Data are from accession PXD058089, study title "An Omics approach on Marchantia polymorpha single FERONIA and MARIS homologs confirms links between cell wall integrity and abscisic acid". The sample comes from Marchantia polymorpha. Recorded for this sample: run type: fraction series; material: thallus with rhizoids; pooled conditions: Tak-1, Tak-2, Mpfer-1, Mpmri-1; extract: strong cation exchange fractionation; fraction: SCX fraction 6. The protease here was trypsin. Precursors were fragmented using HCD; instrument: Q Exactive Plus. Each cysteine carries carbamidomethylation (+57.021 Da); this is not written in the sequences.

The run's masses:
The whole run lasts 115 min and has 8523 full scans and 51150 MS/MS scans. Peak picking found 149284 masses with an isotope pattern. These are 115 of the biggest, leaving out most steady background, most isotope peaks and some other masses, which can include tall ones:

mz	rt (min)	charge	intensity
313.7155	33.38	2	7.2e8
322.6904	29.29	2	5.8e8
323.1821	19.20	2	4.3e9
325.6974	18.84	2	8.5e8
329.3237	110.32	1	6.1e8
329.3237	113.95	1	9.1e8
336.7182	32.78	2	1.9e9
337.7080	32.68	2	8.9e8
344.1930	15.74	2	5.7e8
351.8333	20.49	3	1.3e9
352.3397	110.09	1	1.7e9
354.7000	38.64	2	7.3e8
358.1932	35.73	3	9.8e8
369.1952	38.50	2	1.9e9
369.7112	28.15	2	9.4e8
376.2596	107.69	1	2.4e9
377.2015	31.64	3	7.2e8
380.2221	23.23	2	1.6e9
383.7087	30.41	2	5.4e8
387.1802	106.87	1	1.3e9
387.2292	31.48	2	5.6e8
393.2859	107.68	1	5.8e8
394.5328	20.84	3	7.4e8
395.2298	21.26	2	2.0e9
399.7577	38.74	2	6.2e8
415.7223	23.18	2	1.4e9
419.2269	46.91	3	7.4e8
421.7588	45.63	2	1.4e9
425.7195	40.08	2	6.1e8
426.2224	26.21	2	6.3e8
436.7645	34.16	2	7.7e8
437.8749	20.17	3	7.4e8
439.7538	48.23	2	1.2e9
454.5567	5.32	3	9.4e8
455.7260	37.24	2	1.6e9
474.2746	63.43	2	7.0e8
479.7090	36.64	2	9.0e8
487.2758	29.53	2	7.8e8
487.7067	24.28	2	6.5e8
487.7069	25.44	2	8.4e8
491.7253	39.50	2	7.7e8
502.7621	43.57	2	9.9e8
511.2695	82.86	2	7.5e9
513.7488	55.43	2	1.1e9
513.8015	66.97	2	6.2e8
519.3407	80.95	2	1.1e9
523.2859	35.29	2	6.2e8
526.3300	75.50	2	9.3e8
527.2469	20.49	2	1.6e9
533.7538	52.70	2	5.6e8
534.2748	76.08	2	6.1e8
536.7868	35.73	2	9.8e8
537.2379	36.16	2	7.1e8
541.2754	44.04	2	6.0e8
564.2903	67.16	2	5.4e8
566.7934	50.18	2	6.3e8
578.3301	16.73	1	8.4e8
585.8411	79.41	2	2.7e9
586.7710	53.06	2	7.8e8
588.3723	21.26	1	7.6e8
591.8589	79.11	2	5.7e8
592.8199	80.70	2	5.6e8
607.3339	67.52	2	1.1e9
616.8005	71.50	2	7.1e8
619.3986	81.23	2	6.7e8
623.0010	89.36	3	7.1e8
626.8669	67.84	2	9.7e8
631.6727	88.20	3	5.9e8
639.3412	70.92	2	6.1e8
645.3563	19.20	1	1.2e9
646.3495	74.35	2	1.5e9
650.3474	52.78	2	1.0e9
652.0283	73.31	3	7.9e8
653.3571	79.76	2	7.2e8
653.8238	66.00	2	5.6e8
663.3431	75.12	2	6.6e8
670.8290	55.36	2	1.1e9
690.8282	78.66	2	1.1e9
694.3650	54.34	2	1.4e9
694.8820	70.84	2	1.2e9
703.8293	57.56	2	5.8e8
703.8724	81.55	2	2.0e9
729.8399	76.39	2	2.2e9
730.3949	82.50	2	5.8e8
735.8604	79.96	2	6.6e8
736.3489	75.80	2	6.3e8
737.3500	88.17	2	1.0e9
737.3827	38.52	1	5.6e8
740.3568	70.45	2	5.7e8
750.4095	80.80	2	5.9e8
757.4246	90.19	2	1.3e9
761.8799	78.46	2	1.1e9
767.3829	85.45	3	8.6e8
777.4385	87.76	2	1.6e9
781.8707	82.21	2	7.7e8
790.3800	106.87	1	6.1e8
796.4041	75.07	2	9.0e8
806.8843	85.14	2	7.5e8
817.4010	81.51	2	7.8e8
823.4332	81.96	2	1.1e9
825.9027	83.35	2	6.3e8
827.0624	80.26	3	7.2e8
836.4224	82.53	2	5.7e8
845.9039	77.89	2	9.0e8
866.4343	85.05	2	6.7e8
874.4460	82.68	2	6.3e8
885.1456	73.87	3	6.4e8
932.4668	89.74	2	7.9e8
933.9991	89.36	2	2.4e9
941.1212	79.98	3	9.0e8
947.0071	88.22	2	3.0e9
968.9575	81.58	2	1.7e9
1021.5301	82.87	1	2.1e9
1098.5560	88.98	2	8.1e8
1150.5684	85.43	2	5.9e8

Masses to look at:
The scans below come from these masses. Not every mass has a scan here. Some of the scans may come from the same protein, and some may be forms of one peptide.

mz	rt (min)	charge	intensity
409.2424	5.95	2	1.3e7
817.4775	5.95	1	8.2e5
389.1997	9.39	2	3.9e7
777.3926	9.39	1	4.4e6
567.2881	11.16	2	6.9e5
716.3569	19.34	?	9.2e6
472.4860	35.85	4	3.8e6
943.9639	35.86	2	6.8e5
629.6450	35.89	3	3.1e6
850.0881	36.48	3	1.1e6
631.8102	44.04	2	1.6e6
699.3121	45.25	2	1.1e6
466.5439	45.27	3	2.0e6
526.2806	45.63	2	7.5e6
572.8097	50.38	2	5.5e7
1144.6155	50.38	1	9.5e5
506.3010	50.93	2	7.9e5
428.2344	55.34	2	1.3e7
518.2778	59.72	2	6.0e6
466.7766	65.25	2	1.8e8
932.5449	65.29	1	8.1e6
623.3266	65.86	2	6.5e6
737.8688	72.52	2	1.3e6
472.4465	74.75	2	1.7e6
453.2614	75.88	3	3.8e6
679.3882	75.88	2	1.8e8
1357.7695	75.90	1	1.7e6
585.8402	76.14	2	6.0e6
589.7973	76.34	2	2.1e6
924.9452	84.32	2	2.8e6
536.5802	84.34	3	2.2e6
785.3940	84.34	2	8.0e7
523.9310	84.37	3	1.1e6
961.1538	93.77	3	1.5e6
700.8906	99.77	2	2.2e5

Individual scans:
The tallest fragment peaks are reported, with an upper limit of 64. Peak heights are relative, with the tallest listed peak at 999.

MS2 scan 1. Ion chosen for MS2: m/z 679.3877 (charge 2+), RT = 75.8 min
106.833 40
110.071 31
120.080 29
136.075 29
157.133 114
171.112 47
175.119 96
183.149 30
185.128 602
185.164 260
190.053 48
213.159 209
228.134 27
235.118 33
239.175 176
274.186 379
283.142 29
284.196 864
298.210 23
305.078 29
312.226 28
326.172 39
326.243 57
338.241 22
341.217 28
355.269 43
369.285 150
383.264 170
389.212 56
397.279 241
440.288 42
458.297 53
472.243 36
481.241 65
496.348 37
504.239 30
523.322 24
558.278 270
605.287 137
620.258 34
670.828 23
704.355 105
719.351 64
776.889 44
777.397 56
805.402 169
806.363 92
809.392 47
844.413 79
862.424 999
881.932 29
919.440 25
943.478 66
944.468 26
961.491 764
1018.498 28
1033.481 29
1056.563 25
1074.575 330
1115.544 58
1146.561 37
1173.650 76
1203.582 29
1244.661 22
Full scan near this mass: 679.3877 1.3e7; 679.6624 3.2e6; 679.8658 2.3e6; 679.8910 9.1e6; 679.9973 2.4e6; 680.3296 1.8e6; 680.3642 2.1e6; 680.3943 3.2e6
Sequences that fit:
1. IAVIVGTVTDDVR (99%)
Ions assigned: 157.133 [a(2)] | 171.112 [int AV] | 175.119 [y(1)] | 185.128 [b(2)] | 185.164 [int VI-CO] | 213.159 [int VI] | 274.186 [y(2)] | 284.196 [b(3)] | 312.226 [int VIV] | 369.285 [a(4)] | 383.264 [int AVIV] | 389.212 [y(3)] | 397.279 [b(4)] | 472.243 [y(9)-H2O++] | 496.348 [b(5)] | 504.239 [y(4)] | 605.287 [y(5)] | 704.355 [y(6)] | 805.402 [y(7)] | 844.413 [y(8)-H2O] | 862.424 [y(8)] | 943.478 [y(9)-H2O] | 944.468 [y(9)-NH3] | 961.491 [y(9)] | 1056.563 [y(10)-H2O] | 1074.575 [y(10)] | 1173.650 [y(11)]

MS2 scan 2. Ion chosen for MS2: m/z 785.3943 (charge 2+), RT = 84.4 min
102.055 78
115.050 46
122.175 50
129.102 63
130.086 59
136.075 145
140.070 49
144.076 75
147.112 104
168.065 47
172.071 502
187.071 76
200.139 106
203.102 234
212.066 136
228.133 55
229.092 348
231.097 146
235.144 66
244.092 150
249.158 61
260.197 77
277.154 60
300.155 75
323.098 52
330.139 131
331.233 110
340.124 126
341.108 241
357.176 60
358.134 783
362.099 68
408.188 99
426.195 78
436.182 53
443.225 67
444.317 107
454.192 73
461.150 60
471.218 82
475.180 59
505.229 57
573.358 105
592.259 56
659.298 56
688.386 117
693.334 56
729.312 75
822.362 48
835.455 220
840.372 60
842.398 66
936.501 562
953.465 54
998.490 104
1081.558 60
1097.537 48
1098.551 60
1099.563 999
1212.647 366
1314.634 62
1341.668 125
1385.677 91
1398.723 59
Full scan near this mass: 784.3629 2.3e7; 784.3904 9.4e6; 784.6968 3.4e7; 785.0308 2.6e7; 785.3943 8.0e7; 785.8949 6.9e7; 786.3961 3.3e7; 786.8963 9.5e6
Sequences that fit:
1. NGGEIYTFDELALK (99%)
Ions assigned: 102.055 [E immonium] | 115.050 [int GG] | 129.102 [y(1)-H2O] | 130.086 [y(1)-NH3] | 136.075 [Y immonium] | 144.076 [a(2)] | 147.112 [y(1)] | 172.071 [b(2)] | 187.071 [int GE] | 212.066 [b(3)-NH3] | 229.092 [b(3)] | 244.092 [int GGE] | 249.158 [int IY-CO] | 260.197 [y(2)] | 277.154 [int IY] | 300.155 [int GEI] | 330.139 [a(4)] | 331.233 [y(3)] | 340.124 [b(4)-H2O] | 341.108 [b(4)-NH3] | 357.176 [int GGEI] | 358.134 [b(4)] | 443.225 [a(5)] | 444.317 [y(4)] | 454.192 [b(5)-NH3] | 471.218 [b(5)] | 505.229 [int FDEL] | 573.358 [y(5)] | 688.386 [y(6)] | 835.455 [y(7)] | 936.501 [y(8)] | 1081.558 [y(9)-H2O] | 1099.563 [y(9)] | 1212.647 [y(10)] | 1398.723 [y(12)]
Probable co-eluting peptide: TEDDMLYVASEVGVLHSNEDK (3+, m/z 784.36): 231.097 [b(2)] | 461.150 [b(4)] | 592.259 [y(5)] | 729.312 [y(6)] | 842.398 [y(7)] | 998.490 [y(9)]

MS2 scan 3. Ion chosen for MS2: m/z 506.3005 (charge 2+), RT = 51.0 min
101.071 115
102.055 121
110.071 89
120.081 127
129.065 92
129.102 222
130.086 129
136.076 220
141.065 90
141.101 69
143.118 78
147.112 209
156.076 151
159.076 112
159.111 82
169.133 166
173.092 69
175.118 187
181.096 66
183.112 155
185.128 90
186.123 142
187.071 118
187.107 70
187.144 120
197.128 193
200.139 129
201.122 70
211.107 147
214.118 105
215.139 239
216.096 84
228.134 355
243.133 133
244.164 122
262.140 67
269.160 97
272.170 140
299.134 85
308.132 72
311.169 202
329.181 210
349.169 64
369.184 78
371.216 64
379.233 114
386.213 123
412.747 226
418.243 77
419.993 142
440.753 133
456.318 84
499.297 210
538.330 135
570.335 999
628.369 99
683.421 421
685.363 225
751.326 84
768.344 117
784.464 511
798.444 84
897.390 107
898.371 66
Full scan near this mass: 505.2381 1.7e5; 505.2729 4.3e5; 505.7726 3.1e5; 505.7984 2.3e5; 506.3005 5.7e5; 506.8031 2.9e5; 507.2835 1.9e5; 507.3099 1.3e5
Sequences that fit:
1. LNTIAINPR (99%)
Ions assigned: 175.118 [y(1)] | 200.139 [a(2)] | 211.107 [b(2)-NH3] | 228.134 [b(2)] | 272.170 [y(2)] | 311.169 [b(3)-H2O] | 329.181 [b(3)] | 369.184 [y(3)-NH3] | 386.213 [y(3)] | 440.753 [y(8)-H2O++] | 499.297 [y(4)] | 570.335 [y(5)] | 683.421 [y(6)] | 784.464 [y(7)]

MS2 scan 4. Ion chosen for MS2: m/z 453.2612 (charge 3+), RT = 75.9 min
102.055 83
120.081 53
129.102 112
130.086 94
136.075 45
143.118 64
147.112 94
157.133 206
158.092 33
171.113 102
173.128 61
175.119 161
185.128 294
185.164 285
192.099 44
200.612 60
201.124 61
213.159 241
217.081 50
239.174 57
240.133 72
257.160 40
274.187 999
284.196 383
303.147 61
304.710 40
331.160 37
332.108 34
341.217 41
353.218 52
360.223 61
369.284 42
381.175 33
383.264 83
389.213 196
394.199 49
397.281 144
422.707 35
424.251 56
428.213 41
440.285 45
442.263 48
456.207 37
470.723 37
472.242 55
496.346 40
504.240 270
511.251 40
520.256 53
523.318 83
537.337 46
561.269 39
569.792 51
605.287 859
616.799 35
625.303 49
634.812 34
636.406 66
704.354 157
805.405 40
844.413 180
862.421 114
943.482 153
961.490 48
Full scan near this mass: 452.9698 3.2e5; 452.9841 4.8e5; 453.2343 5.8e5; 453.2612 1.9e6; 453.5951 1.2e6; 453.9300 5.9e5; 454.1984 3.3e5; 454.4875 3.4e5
The same neutral mass as scan 1, in a different charge state and at about the same time. Recurring here: scan 1's y(2), y(3), y(4), y(5), y(6), y(7), y(8) and y(9).
Sequences that fit:
1. IAVIVGTVTDDVR (99%)
Ions assigned: 143.118 [int AV-CO] | 157.133 [a(2)] | 158.092 [y(1)-NH3] | 171.113 [int AV] | 173.128 [int TV-CO] | 175.119 [y(1)] | 185.128 [b(2)] | 185.164 [int VI-CO] | 201.124 [int TV] | 213.159 [int VI] | 217.081 [int TD] | 257.160 [y(2)-NH3] | 274.187 [y(2)] | 284.196 [b(3)] | 303.147 [y(5)++] | 332.108 [int TDD] | 369.284 [a(4)] | 383.264 [int AVIV] | 389.213 [y(3)] | 394.199 [y(7)-H2O++] | 397.281 [b(4)] | 422.707 [y(8)-H2O++] | 472.242 [y(9)-H2O++] | 496.346 [b(5)] | 504.240 [y(4)] | 605.287 [y(5)] | 636.406 [b(7)-H2O] | 704.354 [y(6)] | 805.405 [y(7)] | 844.413 [y(8)-H2O] | 862.421 [y(8)] | 943.482 [y(9)-H2O] | 961.490 [y(9)]

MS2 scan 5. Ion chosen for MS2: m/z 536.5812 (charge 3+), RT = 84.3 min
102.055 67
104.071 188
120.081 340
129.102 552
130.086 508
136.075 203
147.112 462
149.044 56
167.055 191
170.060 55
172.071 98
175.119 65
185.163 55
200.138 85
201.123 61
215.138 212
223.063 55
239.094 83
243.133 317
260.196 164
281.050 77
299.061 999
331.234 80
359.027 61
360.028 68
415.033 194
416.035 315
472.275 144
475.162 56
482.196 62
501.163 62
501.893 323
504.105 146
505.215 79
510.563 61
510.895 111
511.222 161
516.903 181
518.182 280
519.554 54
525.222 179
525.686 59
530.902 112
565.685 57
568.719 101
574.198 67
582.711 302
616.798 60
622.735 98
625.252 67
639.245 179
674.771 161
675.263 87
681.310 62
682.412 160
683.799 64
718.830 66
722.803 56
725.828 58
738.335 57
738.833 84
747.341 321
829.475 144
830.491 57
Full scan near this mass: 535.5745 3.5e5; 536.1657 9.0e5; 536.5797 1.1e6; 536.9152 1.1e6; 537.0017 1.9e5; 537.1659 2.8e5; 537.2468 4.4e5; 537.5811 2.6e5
Sequences that fit:
1. NGGEIYTFDELALK plus a calcium ion in place of two protons (+37.947 Da), site not determined (40%)
Ions assigned: 102.055 [E immonium] | 120.081 [F immonium] | 129.102 [y(1)-H2O] | 130.086 [y(1)-NH3] | 136.075 [Y immonium] | 147.112 [y(1)] | 172.071 [b(2)] | 260.196 [y(2)] | 331.234 [y(3)] | 530.902 [p-NH3+++] | 616.798 [y(10)-H2O++] | 681.310 [y(11)-H2O++] | 718.830 [y(12)++] | 738.335 [y(13)-H2O++] | 738.833 [y(13)-NH3++] | 747.341 [y(13)++]

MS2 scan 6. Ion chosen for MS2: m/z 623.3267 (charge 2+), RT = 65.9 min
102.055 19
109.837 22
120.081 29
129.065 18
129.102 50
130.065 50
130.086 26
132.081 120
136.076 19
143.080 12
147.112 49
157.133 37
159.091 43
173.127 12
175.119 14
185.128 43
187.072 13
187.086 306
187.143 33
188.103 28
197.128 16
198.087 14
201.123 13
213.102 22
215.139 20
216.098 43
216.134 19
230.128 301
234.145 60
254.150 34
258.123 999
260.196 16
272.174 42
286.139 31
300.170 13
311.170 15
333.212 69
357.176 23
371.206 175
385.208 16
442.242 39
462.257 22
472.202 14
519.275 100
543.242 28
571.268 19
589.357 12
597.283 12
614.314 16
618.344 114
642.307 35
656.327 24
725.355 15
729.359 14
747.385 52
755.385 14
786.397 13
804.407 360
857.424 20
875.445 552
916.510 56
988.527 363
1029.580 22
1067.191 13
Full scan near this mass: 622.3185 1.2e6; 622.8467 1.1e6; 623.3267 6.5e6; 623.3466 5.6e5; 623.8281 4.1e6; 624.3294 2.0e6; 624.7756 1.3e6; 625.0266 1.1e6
Sequences that fit:
1. AWIAGEVGEVSK (99%)
Ions assigned: 102.055 [E immonium] | 129.065 [int AG] | 129.102 [y(1)-H2O] | 130.086 [y(1)-NH3] | 147.112 [y(1)] | 157.133 [int IA-CO] | 159.091 [W immonium] | 185.128 [int IA] | 187.072 [int GE] | 216.134 [y(2)-H2O] | 230.128 [a(2)] | 234.145 [y(2)] | 258.123 [b(2)] | 272.174 [int WI-CO] | 286.139 [int GEV] | 300.170 [int WI] | 333.212 [y(3)] | 357.176 [int AGEV] | 371.206 [b(3)] | 385.208 [int VGEV] | 442.242 [b(4)] | 462.257 [y(4)] | 519.275 [y(5)] | 614.314 [p-H2O++] | 618.344 [y(6)] | 747.385 [y(7)] | 786.397 [y(8)-H2O] | 804.407 [y(8)] | 875.445 [y(9)] | 988.527 [y(10)]

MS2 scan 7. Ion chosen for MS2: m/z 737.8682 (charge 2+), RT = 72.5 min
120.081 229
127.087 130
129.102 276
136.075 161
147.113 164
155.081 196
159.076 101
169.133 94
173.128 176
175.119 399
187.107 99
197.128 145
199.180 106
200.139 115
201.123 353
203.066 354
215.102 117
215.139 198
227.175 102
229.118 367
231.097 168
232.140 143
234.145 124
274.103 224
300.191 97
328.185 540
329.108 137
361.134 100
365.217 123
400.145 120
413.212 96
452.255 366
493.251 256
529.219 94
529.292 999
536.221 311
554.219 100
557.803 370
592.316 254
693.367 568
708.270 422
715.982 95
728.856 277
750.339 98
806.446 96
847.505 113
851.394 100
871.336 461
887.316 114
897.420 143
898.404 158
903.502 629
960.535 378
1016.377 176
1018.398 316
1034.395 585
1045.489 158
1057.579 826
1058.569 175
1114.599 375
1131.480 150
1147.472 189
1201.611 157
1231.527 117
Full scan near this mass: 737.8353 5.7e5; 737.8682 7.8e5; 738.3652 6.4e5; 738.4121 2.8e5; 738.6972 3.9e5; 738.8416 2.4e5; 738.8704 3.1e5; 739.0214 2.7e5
Sequences that fit:
1. SDASGPGPITVNFGR (99%)
Ions assigned: 120.081 [F immonium] | 127.087 [int GP-CO] | 155.081 [int GP] | 159.076 [int AS] | 173.128 [int TV-CO] | 175.119 [y(1)] | 197.128 [int IT-H2O] | 201.123 [int TV] | 203.066 [b(2)] | 215.139 [int IT] | 232.140 [y(2)] | 274.103 [b(3)] | 361.134 [b(4)] | 365.217 [int PGPI] | 400.145 [b(5)-H2O] | 452.255 [y(8)++] | 493.251 [y(4)] | 529.292 [y(10)++] | 554.219 [b(7)-H2O] | 557.803 [y(11)++] | 592.316 [y(5)] | 693.367 [y(6)] | 728.856 [p-H2O++] | 806.446 [y(7)] | 903.502 [y(8)] | 1057.579 [y(10)] | 1114.599 [y(11)]

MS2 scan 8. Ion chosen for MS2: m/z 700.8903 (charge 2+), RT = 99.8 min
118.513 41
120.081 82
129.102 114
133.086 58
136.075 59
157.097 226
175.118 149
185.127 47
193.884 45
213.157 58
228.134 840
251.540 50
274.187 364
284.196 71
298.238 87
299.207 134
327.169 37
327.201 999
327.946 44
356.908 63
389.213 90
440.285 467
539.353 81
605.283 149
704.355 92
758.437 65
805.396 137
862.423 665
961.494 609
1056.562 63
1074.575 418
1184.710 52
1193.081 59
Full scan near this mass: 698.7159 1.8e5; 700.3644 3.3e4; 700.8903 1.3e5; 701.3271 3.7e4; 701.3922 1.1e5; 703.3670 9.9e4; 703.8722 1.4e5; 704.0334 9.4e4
Relative to scan 4, the neutral mass is about 43.00 Da heavier. Recurring here: that scan's y(1), y(2), y(3), y(5), y(6), y(7), y(8) and y(9). Moved by the same mass: that scan's b(2) to 228.134, b(3) to 327.201, b(4) to 440.285, b(5) to 539.353.
Sequences that fit:
1. [+43.0058]-IAVIVGTVTDDVR (90%)
Ions assigned: 129.102 [a(1)] | 157.097 [b(1)] | 175.118 [y(1)] | 213.157 [int VI] | 228.134 [b(2)] | 274.187 [y(2)] | 284.196 [int AVI] | 299.207 [a(3)] | 327.201 [b(3)] | 389.213 [y(3)] | 440.285 [b(4)] | 539.353 [b(5)] | 605.283 [y(5)] | 704.355 [y(6)] | 805.396 [y(7)] | 862.423 [y(8)] | 961.494 [y(9)] | 1056.562 [y(10)-H2O] | 1074.575 [y(10)]

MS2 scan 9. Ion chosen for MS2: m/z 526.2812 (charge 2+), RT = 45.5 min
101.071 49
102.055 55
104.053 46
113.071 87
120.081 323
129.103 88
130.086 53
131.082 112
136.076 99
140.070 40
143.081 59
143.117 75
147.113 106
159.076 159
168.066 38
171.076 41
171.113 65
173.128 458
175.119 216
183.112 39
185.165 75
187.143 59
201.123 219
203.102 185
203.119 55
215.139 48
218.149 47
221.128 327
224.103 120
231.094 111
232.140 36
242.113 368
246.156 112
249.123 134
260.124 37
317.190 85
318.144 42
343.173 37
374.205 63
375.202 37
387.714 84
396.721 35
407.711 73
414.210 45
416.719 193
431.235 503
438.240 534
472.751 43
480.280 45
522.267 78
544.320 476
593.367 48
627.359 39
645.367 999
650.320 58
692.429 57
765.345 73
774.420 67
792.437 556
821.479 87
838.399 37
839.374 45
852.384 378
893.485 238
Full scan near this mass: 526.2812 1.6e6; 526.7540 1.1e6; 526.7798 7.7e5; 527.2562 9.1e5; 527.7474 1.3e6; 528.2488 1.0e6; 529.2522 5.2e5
Sequences that fit:
1. ASTFTINAAR (99%)
Ions assigned: 120.081 [F immonium] | 131.082 [a(2)] | 143.081 [int AA] | 159.076 [b(2)] | 175.119 [y(1)] | 187.143 [int TI-CO] | 215.139 [int TI] | 221.128 [int TF-CO] | 242.113 [b(3)-H2O] | 246.156 [y(2)] | 249.123 [int TF] | 260.124 [b(3)] | 317.190 [y(3)] | 387.714 [y(7)-H2O++] | 396.721 [y(7)++] | 414.210 [y(4)-NH3] | 431.235 [y(4)] | 438.240 [y(8)-H2O++] | 544.320 [y(5)] | 627.359 [y(6)-H2O] | 645.367 [y(6)] | 774.420 [y(7)-H2O] | 792.437 [y(7)] | 893.485 [y(8)]

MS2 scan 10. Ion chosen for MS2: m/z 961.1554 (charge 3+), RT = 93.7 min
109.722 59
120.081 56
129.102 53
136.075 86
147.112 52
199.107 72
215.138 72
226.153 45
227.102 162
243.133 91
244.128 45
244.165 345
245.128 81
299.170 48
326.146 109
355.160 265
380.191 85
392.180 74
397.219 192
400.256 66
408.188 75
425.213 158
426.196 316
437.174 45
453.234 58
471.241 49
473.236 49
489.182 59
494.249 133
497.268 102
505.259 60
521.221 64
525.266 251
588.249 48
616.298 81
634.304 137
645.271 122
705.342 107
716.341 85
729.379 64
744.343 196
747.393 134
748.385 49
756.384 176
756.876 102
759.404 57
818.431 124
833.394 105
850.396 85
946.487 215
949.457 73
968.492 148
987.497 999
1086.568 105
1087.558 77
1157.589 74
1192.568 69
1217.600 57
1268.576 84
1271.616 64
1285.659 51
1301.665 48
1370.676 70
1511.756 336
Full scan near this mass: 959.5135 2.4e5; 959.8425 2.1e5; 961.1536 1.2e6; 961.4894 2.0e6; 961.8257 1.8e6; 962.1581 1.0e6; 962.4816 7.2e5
Sequences that fit:
1. ELIDYLAQPGNGVPEQAVPMMEVGVPK (99%)
Ions assigned: 129.102 [y(1)-H2O] | 136.075 [Y immonium] | 147.112 [y(1)] | 199.107 [int PE-CO] | 215.138 [a(2)] | 226.153 [y(2)-H2O] | 227.102 [int PE] | 243.133 [b(2)] | 244.165 [y(2)] | 299.170 [int QAV] | 326.146 [int PGNG] | 355.160 [int PEQ] | 392.180 [int IDY] | 400.256 [y(4)] | 425.213 [int PGNGV] | 426.196 [int PEQA] | 453.234 [b(4)-H2O] | 471.241 [b(4)] | 489.182 [int PMME] | 494.249 [y(9)++] | 525.266 [int PEQAV] | 588.249 [int PMMEV] | 616.298 [b(5)-H2O] | 634.304 [b(5)] | 645.271 [int PMMEVG] | 729.379 [b(6)-H2O] | 747.393 [b(6)] | 756.384 [y(14)++] | 759.404 [y(7)] | 818.431 [b(7)] | 946.487 [b(8)] | 968.492 [y(19)++] | 987.497 [y(9)] | 1086.568 [y(10)] | 1157.589 [y(11)] | 1271.616 [b(12)] | 1285.659 [y(12)] | 1370.676 [b(13)] | 1511.756 [y(14)]

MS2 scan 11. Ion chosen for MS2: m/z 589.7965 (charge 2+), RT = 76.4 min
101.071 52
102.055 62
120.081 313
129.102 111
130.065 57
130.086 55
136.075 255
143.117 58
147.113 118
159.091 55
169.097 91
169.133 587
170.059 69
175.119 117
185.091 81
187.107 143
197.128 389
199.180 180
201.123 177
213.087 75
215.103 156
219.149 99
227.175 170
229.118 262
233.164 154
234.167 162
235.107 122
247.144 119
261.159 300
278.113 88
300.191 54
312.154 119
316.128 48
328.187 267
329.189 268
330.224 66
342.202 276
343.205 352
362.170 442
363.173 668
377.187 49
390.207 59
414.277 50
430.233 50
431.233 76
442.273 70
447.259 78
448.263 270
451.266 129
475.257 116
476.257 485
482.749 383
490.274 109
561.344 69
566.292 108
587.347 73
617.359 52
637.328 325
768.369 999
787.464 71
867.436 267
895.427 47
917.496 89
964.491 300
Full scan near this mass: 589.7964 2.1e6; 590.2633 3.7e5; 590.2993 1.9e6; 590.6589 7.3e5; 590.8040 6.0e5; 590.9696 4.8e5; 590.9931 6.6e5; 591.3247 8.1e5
Sequences that fit:
1. VDPVMADYLR (99%)
Ions assigned: 136.075 [Y immonium] | 175.119 [y(1)] | 187.107 [a(2)] | 215.103 [b(2)] | 312.154 [b(3)] | 451.266 [y(3)] | 482.749 [y(8)++] | 566.292 [y(4)] | 637.328 [y(5)] | 768.369 [y(6)] | 867.436 [y(7)] | 964.491 [y(8)]

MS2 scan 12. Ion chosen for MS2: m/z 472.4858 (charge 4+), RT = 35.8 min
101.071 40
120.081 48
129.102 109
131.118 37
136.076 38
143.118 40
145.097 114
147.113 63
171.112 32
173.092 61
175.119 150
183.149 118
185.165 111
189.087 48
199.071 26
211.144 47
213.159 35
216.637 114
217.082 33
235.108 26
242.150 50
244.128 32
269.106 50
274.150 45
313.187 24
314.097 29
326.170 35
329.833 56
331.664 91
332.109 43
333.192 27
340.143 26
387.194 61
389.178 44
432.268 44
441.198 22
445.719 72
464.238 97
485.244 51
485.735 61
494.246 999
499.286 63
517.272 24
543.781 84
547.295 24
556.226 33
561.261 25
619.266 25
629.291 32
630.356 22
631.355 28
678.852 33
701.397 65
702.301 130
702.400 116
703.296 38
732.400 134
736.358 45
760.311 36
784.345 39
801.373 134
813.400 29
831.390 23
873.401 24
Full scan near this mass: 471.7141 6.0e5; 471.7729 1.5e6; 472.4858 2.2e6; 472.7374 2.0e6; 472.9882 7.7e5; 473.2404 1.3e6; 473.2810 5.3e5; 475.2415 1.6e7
Sequences that fit:
1. TADKDGNVVPLDDDTRR (99%)
Ions assigned: 145.097 [a(2)] | 173.092 [b(2)] | 175.119 [y(1)] | 183.149 [int PL-CO] | 189.087 [int DT-CO] | 199.071 [int DT-H2O] | 211.144 [int PL] | 216.637 [y(3)++] | 217.082 [int DT] | 244.128 [int DK] | 274.150 [y(4)++] | 314.097 [int DDT-H2O] | 326.170 [int PLD] | 329.833 [y(8)+++] | 331.664 [y(5)++] | 332.109 [int DDT] | 389.178 [y(6)++] | 432.268 [y(3)] | 441.198 [int PLDD] | 445.719 [y(7)++] | 485.244 [y(8)-H2O++] | 485.735 [y(8)-NH3++] | 494.246 [y(8)++] | 543.781 [y(9)++] | 547.295 [y(4)] | 556.226 [int PLDDD] | 678.852 [y(12)++] | 702.301 [b(7)] | 736.358 [y(13)++] | 784.345 [b(8)-NH3] | 801.373 [b(8)] | 873.401 [y(7)-NH3]
Probable co-eluting peptide: IQALAEAAR (2+, m/z 471.77): 242.150 [b(2)] | 313.187 [b(3)] | 517.272 [y(5)] | 630.356 [y(6)] | 701.397 [y(7)]

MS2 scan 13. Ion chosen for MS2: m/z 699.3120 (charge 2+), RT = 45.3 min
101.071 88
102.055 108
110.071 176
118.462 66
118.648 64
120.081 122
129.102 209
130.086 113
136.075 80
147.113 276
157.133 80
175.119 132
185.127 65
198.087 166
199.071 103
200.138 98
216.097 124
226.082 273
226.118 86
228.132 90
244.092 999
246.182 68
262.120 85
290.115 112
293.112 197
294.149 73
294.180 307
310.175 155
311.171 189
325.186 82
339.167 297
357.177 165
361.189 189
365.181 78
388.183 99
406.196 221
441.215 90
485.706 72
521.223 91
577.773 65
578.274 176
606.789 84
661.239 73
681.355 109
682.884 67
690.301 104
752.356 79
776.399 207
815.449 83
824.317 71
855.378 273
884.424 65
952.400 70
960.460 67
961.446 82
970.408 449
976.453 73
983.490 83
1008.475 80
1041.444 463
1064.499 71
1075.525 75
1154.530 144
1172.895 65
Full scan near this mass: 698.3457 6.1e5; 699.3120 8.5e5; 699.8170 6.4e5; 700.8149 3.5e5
Sequences that fit:
1. ENLADGGYHMYK (99%)
Ions assigned: 102.055 [a(1)] | 110.071 [H immonium] | 129.102 [y(1)-H2O] | 130.086 [y(1)-NH3] | 136.075 [Y immonium] | 147.113 [y(1)] | 157.133 [int LA-CO] | 185.127 [int LA] | 200.138 [int NL-CO] | 216.097 [a(2)] | 226.082 [b(2)-H2O] | 228.132 [int NL] | 244.092 [b(2)] | 310.175 [y(2)] | 339.167 [b(3)-H2O] | 357.177 [b(3)] | 441.215 [y(3)] | 485.706 [y(8)++] | 521.223 [y(9)++] | 577.773 [y(10)++] | 578.274 [y(4)] | 690.301 [p-H2O++] | 855.378 [y(7)] | 952.400 [y(8)-H2O] | 970.408 [y(8)] | 1041.444 [y(9)] | 1154.530 [y(10)]

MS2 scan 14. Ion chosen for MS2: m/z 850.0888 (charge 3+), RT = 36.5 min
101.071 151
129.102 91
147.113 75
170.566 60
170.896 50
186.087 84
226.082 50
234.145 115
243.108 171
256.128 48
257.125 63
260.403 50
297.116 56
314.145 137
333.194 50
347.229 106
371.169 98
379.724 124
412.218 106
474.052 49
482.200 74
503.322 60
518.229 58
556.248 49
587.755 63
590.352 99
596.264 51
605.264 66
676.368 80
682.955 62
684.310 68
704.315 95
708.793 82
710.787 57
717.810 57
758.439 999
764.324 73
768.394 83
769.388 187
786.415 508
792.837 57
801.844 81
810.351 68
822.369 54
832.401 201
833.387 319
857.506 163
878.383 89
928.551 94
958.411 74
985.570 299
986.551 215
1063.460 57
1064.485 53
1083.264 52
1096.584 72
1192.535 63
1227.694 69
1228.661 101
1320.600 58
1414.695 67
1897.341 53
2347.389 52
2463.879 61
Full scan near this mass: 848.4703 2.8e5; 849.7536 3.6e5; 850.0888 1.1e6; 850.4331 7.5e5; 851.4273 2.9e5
Sequences that fit:
1. ANQQNQHQNQQN[+0.9840]QGAVPASGVLSK with an M+1 precursor (75%)
2. ANQQNQHQNQQNQGAVPASGVLSK with an M+2 precursor (10%)
Ions assigned, assuming the first: 101.071 [Q immonium] | 129.102 [y(1)-H2O] | 147.113 [y(1)] | 186.087 [b(2)] | 234.145 [y(2)] | 243.108 [int NQ] | 256.128 [int PAS] | 257.125 [int QQ] | 297.116 [b(3)-NH3] | 314.145 [b(3)] | 347.229 [y(3)] | 371.169 [int NQQ] | 379.724 [y(8)++] | 412.218 [int PASGV] | 503.322 [y(5)] | 556.248 [b(5)] | 587.755 [b(10)-NH3++] | 590.352 [y(6)] | 596.264 [b(10)++] | 684.310 [b(6)] | 717.810 [b(12)++] | 758.439 [y(8)] | 801.844 [b(14)-NH3++] | 810.351 [b(14)++] | 857.506 [y(9)] | 928.551 [y(10)] | 985.570 [y(11)] | 1063.460 [b(9)] | 1228.661 [y(13)]

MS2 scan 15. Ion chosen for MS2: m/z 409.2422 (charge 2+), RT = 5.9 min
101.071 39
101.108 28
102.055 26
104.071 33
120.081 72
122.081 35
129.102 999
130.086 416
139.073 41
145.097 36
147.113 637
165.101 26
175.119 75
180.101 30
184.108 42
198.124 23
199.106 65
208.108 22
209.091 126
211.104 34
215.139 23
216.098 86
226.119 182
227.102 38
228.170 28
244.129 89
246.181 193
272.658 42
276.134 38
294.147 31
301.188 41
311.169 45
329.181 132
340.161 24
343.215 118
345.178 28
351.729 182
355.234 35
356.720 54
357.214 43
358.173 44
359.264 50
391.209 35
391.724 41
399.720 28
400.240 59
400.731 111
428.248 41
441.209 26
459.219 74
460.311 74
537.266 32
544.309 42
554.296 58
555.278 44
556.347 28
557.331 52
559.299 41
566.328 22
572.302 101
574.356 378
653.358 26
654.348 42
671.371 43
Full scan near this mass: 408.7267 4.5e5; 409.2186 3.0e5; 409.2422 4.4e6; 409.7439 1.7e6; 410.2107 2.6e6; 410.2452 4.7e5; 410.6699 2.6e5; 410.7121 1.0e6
Sequences that fit:
1. DKNTLVK (99%)
Ions assigned: 101.108 [K immonium] | 129.102 [y(1)-H2O] | 130.086 [y(1)-NH3] | 147.113 [y(1)] | 215.139 [int TL] | 216.098 [int NT] | 226.119 [b(2)-H2O] | 227.102 [b(2)-NH3] | 228.170 [y(2)-H2O] | 244.129 [b(2)] | 246.181 [y(2)] | 311.169 [int NTL-H2O] | 329.181 [int NTL] | 340.161 [b(3)-H2O] | 343.215 [y(6)-NH3++] | 351.729 [y(6)++] | 358.173 [b(3)] | 359.264 [y(3)] | 400.240 [p-H2O++] | 400.731 [p-NH3++] | 428.248 [int NTLV] | 441.209 [b(4)-H2O] | 459.219 [b(4)] | 460.311 [y(4)] | 544.309 [a(5)] | 554.296 [b(5)-H2O] | 555.278 [b(5)-NH3] | 556.347 [y(5)-H2O] | 557.331 [y(5)-NH3] | 572.302 [b(5)] | 574.356 [y(5)] | 653.358 [b(6)-H2O] | 654.348 [b(6)-NH3] | 671.371 [b(6)]

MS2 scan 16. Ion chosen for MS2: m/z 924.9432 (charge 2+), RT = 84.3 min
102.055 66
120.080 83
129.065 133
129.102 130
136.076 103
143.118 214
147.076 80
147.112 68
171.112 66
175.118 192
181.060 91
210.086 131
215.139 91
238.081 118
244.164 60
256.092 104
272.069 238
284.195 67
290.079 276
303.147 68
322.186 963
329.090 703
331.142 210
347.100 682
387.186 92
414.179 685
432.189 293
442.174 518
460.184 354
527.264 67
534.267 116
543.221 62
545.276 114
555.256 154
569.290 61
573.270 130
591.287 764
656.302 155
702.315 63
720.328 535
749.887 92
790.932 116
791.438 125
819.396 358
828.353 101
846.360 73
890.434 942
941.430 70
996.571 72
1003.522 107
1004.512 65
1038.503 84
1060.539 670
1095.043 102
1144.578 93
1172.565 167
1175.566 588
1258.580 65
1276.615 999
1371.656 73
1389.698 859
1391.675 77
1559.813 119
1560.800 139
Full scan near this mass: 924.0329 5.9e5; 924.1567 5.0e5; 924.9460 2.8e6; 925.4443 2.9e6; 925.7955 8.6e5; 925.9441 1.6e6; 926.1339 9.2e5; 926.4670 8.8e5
Sequences that fit:
1. ECGILTDGIAVEGPDFR (99%)
Ions assigned: 102.055 [a(1)] | 120.080 [F immonium] | 143.118 [int GI-CO] | 171.112 [int GI] | 175.118 [y(1)] | 215.139 [int LT] | 272.069 [b(2)-H2O] | 284.195 [int GIL] | 290.079 [b(2)] | 322.186 [y(2)] | 329.090 [b(3)-H2O] | 331.142 [int CGI] | 347.100 [b(3)] | 387.186 [int LTDG] | 432.189 [a(4)] | 442.174 [b(4)-H2O] | 460.184 [b(4)] | 534.267 [y(4)] | 545.276 [a(5)] | 555.256 [b(5)-H2O] | 573.270 [b(5)] | 591.287 [y(5)] | 656.302 [b(6)-H2O] | 702.315 [y(6)-H2O] | 720.328 [y(6)] | 819.396 [y(7)] | 828.353 [b(8)-H2O] | 846.360 [b(8)] | 890.434 [y(8)] | 941.430 [b(9)-H2O] | 1003.522 [y(9)] | 1060.539 [y(10)] | 1175.566 [y(11)] | 1276.615 [y(12)] | 1389.698 [y(13)] | 1559.813 [y(15)]

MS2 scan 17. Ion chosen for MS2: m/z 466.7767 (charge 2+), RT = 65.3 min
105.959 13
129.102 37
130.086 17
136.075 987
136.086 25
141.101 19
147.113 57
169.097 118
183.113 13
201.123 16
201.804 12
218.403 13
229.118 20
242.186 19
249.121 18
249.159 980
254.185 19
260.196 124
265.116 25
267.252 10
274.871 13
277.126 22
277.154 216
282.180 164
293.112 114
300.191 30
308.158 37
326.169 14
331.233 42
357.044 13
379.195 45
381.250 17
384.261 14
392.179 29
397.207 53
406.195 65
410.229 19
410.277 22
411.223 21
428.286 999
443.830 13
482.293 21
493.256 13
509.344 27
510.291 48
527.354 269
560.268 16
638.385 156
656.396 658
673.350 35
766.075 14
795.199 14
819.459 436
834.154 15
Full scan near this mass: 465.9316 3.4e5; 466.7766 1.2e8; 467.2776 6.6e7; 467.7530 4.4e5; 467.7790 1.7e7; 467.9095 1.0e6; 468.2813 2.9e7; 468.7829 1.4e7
Sequences that fit:
1. LYEVPALK (99%)
Ions assigned: 129.102 [y(1)-H2O] | 130.086 [y(1)-NH3] | 136.075 [Y immonium] | 141.101 [int PA-CO] | 147.113 [y(1)] | 169.097 [int PA] | 201.123 [int EV-CO] | 229.118 [int EV] | 242.186 [y(2)-H2O] | 249.159 [a(2)] | 260.196 [y(2)] | 265.116 [int YE-CO] | 277.154 [b(2)] | 282.180 [int PAL] | 293.112 [int YE] | 308.158 [int EVP-H2O] | 326.169 [int EVP] | 331.233 [y(3)] | 381.250 [int VPAL] | 392.179 [int YEV] | 397.207 [int EVPA] | 406.195 [b(3)] | 410.229 [y(7)++] | 410.277 [y(4)-H2O] | 428.286 [y(4)] | 527.354 [y(5)] | 638.385 [y(6)-H2O] | 656.396 [y(6)] | 673.350 [b(6)] | 819.459 [y(7)]

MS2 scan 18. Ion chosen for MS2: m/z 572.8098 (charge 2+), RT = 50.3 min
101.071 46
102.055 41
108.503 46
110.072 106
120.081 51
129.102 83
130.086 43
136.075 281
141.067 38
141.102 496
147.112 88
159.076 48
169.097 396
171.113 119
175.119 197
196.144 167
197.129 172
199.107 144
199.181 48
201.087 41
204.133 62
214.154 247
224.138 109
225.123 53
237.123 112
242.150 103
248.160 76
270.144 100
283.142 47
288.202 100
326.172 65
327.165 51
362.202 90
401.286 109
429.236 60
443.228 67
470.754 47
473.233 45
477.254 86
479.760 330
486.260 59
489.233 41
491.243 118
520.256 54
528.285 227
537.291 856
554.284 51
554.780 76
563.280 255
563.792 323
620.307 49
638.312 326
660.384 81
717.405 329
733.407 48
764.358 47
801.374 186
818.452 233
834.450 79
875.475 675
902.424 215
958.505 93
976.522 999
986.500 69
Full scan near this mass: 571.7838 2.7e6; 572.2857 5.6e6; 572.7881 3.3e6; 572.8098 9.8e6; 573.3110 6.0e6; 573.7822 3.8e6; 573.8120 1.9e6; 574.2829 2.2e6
Sequences that fit:
1. APTGTGCVLLR (99%)
Ions assigned: 141.067 [int TG-H2O] | 141.102 [a(2)] | 159.076 [int TG] | 169.097 [b(2)] | 171.113 [int PT-CO] | 175.119 [y(1)] | 199.107 [int PT] | 242.150 [a(3)] | 270.144 [b(3)] | 288.202 [y(2)] | 327.165 [b(4)] | 401.286 [y(3)] | 429.236 [y(8)-H2O++] | 479.760 [y(9)-H2O++] | 528.285 [y(10)-H2O++] | 537.291 [y(10)++] | 660.384 [y(5)] | 717.405 [y(6)] | 818.452 [y(7)] | 875.475 [y(8)] | 958.505 [y(9)-H2O] | 976.522 [y(9)]
Probable co-eluting peptide: QLTYFENTK (2+, m/z 572.29): 147.112 [y(1)] | 248.160 [y(2)] | 362.202 [y(3)] | 491.243 [y(4)] | 638.312 [y(5)] | 801.374 [y(6)] | 902.424 [y(7)]

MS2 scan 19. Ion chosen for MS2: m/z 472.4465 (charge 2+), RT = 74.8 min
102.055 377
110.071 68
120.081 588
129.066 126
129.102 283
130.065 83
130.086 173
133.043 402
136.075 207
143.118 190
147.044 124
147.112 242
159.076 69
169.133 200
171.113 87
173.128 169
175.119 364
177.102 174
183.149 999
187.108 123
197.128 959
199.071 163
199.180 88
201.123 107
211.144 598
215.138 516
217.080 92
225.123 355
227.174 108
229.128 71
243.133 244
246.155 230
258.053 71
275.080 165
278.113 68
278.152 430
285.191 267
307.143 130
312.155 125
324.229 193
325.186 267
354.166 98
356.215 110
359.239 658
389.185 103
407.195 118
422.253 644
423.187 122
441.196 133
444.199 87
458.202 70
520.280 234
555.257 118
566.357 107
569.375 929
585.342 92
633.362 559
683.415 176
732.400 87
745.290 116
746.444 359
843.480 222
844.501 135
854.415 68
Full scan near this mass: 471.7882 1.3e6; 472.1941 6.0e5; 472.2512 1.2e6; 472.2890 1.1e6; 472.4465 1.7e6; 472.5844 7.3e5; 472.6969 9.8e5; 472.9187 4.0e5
Sequences that fit: no reliable match

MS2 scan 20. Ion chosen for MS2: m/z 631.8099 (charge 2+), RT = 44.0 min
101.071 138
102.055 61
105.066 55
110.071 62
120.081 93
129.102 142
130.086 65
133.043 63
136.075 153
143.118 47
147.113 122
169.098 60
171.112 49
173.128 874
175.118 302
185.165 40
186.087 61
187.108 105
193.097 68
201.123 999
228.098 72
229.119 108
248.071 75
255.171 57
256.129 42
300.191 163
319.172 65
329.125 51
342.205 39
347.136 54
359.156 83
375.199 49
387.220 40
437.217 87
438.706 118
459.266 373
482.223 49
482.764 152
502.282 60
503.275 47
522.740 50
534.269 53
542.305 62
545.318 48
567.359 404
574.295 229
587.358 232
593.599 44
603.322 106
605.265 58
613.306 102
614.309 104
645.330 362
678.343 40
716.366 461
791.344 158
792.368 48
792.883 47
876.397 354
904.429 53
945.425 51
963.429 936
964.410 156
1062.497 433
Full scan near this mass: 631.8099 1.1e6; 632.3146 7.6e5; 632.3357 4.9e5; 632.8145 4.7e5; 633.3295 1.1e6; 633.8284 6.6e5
Sequences that fit:
1. SIVSCAADGQVR (99%)
Ions assigned: 101.071 [Q immonium] | 133.043 [C(cam) immonium] | 169.098 [int VS-H2O] | 173.128 [a(2)] | 175.118 [y(1)] | 186.087 [int GQ] | 187.108 [int VS] | 201.123 [b(2)] | 248.071 [int SC] | 300.191 [b(3)] | 329.125 [int VSC-H2O] | 347.136 [int VSC] | 387.220 [b(4)] | 438.706 [y(8)++] | 459.266 [y(4)] | 482.223 [y(9)++] | 574.295 [y(5)] | 645.330 [y(6)] | 716.366 [y(7)] | 876.397 [y(8)] | 945.425 [y(9)-H2O] | 963.429 [y(9)] | 1062.497 [y(10)]

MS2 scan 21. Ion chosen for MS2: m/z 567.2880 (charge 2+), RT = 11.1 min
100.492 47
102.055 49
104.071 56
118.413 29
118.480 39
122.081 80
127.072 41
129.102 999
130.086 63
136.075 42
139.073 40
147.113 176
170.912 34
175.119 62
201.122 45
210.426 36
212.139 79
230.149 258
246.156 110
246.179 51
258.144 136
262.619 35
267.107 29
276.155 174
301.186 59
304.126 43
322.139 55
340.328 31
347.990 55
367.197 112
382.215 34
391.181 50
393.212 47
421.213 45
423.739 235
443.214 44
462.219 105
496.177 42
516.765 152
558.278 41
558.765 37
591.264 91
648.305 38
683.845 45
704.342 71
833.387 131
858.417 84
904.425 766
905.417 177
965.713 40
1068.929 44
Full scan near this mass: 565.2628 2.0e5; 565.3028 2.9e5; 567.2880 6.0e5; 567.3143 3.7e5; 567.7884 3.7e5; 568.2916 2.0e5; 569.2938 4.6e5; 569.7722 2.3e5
Sequences that fit:
1. TKAEIEADEK (99%)
Ions assigned: 102.055 [E immonium] | 129.102 [y(1)-H2O] | 130.086 [y(1)-NH3] | 147.113 [y(1)] | 212.139 [b(2)-H2O] | 230.149 [b(2)] | 258.144 [y(2)-H2O] | 276.155 [y(2)] | 301.186 [b(3)] | 391.181 [y(3)] | 443.214 [int AEIE] | 462.219 [y(4)] | 516.765 [y(9)++] | 558.278 [p-H2O++] | 591.264 [y(5)] | 704.342 [y(6)] | 833.387 [y(7)] | 858.417 [b(8)] | 904.425 [y(8)]

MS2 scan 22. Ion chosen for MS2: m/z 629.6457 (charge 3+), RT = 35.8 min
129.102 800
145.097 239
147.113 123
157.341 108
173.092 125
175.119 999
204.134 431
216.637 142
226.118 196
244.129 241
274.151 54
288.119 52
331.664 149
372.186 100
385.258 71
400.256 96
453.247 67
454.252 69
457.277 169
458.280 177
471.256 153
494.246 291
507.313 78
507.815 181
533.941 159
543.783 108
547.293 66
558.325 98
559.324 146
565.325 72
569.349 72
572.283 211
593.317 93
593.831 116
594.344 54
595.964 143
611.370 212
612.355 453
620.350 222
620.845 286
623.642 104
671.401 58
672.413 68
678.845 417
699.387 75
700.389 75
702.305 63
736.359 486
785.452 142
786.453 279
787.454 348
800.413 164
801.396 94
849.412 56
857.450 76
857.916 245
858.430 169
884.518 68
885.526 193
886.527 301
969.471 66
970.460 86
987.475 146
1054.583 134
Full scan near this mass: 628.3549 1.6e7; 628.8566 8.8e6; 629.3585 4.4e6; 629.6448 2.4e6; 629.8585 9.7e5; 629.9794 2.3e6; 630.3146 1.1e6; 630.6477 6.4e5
Same neutral mass as scan 12, at another charge and at about the same time. Recurring here: scan 12's y(3)++, y(4), y(4)++, y(5)++, y(8)++, y(9)++, y(12)++ and y(13)++.
Sequences that fit:
1. TADKDGNVVPLDDDTRR (99%)
Ions assigned: 145.097 [a(2)] | 173.092 [b(2)] | 175.119 [y(1)] | 216.637 [y(3)++] | 274.151 [y(4)++] | 288.119 [b(3)] | 331.664 [y(5)++] | 494.246 [y(8)++] | 533.941 [y(14)+++] | 543.783 [y(9)++] | 547.293 [y(4)] | 572.283 [y(15)+++] | 593.317 [y(10)++] | 595.964 [y(16)+++] | 623.642 [p-H2O+++] | 678.845 [y(12)++] | 702.305 [b(7)] | 736.359 [y(13)++] | 800.413 [y(14)++] | 849.412 [y(15)-NH3++] | 857.916 [y(15)++] | 969.471 [y(8)-H2O] | 970.460 [y(8)-NH3] | 987.475 [y(8)]
Probable co-eluting peptide: AGDKVNLTGPVGK (2+, m/z 628.35): 147.113 [y(1)] | 204.134 [y(2)] | 372.186 [b(4)] | 400.256 [y(4)] | 457.277 [y(5)] | 471.256 [b(5)] | 558.325 [y(6)] | 785.452 [y(8)] | 884.518 [y(9)]

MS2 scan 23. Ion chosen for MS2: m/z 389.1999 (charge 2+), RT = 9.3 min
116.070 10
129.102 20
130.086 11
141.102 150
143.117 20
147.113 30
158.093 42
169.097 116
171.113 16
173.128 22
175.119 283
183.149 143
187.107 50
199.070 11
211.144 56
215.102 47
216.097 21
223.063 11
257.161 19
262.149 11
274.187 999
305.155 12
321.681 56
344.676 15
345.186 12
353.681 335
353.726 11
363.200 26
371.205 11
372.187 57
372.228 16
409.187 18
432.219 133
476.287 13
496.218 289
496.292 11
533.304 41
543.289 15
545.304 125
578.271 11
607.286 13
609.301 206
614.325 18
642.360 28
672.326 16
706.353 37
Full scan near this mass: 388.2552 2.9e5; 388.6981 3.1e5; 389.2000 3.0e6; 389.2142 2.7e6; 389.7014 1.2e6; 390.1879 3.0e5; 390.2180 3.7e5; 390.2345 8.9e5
Sequences that fit:
1. APISM[+15.9949]SR (99%)
Ions assigned: 141.102 [a(2)] | 158.093 [y(1)-NH3] | 169.097 [b(2)] | 175.119 [y(1)] | 183.149 [int PI-CO] | 211.144 [int PI] | 262.149 [y(2)] | 305.155 [y(5)++] | 321.681 [y(6)-CH4SO++] | 344.676 [y(6)-H2O++] | 345.186 [y(3)-CH4SO] | 353.681 [y(6)++] | 409.187 [y(3)] | 432.219 [y(4)-CH4SO] | 496.218 [y(4)] | 545.304 [y(5)-CH4SO] | 609.301 [y(5)] | 642.360 [y(6)-CH4SO] | 706.353 [y(6)]

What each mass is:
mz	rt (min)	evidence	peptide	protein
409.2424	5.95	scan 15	DKNTLVK	Calcium-transporting ATPase (A0AAF6BNC2)
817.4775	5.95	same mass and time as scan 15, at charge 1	DKNTLVK	Calcium-transporting ATPase (A0AAF6BNC2)
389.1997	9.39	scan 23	APISM[+15.9949]SR	Large ribosomal subunit protein uL15/eL18 domain-containing protein (A0A176WTB9)
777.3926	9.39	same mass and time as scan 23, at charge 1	APISM[+15.9949]SR	Large ribosomal subunit protein uL15/eL18 domain-containing protein (A0A176WTB9)
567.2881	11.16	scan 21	TKAEIEADEK	CBM20 domain-containing protein (A0AAF6C015)
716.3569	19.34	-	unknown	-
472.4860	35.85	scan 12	TADKDGNVVPLDDDTRR	Calcium-transporting ATPase (A0AAF6BNC2)
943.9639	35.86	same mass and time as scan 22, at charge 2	TADKDGNVVPLDDDTRR	Calcium-transporting ATPase (A0AAF6BNC2)
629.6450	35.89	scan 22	TADKDGNVVPLDDDTRR	Calcium-transporting ATPase (A0AAF6BNC2)
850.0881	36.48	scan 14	ANQQNQHQNQQN[+0.9840]QGAVPASGVLSK with an M+1 precursor (uncertain)	CBM20 domain-containing protein (A0AAF6C015)
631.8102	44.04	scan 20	SIVSCAADGQVR	Uncharacterized protein (A0A176WUL0)
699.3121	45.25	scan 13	ENLADGGYHMYK	Uncharacterized protein (A0A176WFB2)
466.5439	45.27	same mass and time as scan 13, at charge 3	ENLADGGYHMYK	Uncharacterized protein (A0A176WFB2)
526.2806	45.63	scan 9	ASTFTINAAR	Calcium-transporting ATPase (A0AAF6BNC2)
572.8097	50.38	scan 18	APTGTGCVLLR	Large ribosomal subunit protein uL15/eL18 domain-containing protein (A0A176WTB9)
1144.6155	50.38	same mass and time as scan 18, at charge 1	APTGTGCVLLR	Large ribosomal subunit protein uL15/eL18 domain-containing protein (A0A176WTB9)
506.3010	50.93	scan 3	LNTIAINPR	Uncharacterized protein (A0A176WUL0)
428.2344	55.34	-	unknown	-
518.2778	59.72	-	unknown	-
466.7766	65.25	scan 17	LYEVPALK	Large ribosomal subunit protein uL15/eL18 domain-containing protein (A0A176WTB9)
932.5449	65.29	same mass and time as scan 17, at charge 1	LYEVPALK	Large ribosomal subunit protein uL15/eL18 domain-containing protein (A0A176WTB9)
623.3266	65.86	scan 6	AWIAGEVGEVSK	Calcium-transporting ATPase (A0AAF6BNC2)
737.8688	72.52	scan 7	SDASGPGPITVNFGR	CBM20 domain-containing protein (A0AAF6C015)
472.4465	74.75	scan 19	unknown	-
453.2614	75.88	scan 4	IAVIVGTVTDDVR	Large ribosomal subunit protein uL15/eL18 domain-containing protein (A0A176WTB9)
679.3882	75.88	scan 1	IAVIVGTVTDDVR	Large ribosomal subunit protein uL15/eL18 domain-containing protein (A0A176WTB9)
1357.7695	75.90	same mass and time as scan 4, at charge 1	IAVIVGTVTDDVR	Large ribosomal subunit protein uL15/eL18 domain-containing protein (A0A176WTB9)
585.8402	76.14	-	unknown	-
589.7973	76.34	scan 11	VDPVMADYLR	CBM20 domain-containing protein (A0AAF6C015)
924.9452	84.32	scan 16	ECGILTDGIAVEGPDFR	Calcium-transporting ATPase (A0AAF6BNC2)
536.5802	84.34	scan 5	NGGEIYTFDELALK and a calcium ion in place of two protons (+37.947 Da), position not fixed by the fragments (only a guess)	Large ribosomal subunit protein uL15/eL18 domain-containing protein (A0A176WTB9), if the peptide is right
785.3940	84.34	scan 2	NGGEIYTFDELALK	Large ribosomal subunit protein uL15/eL18 domain-containing protein (A0A176WTB9)
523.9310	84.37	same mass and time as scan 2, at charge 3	NGGEIYTFDELALK	Large ribosomal subunit protein uL15/eL18 domain-containing protein (A0A176WTB9)
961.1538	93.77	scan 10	ELIDYLAQPGNGVPEQAVPMMEVGVPK	Uncharacterized protein (A0A176WFB2)
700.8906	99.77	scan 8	[+43.0058]-IAVIVGTVTDDVR	Large ribosomal subunit protein uL15/eL18 domain-containing protein (A0A176WTB9)

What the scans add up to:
- Scans 1, 2, 4, 8, 17, 18 and 23: 5 peptides of Large ribosomal subunit protein uL15/eL18 domain-containing protein (AXG93_2782s1060, A0A176WTB9). These scans cover residues 89-95, 107-127 and 144-168 of its 216 residues. Scan 5 may belong here too.
- Scans 3 and 20: 2 peptides of Uncharacterized protein (AXG93_93s1350, A0A176WUL0). These scans cover residues 303-314 and 390-398 of its 681 residues.
- Scans 6, 9, 12, 15, 16 and 22: 5 peptides of Calcium-transporting ATPase (Mp_6g04050, A0AAF6BNC2). These scans cover residues 22-31, 465-476, 583-599, 683-699 and 723-729 of its 1033 residues.
- Scans 7, 11, 14 and 21: 4 peptides of CBM20 domain-containing protein (Mp_7g15630, A0AAF6C015). These scans cover residues 129-138, 926-940, 1316-1325 and 1378-1401 of its 1428 residues.
- Scans 10 and 13: 2 peptides of Uncharacterized protein (AXG93_1838s1170, A0A176WFB2). These scans cover residues 267-305 of its 480 residues.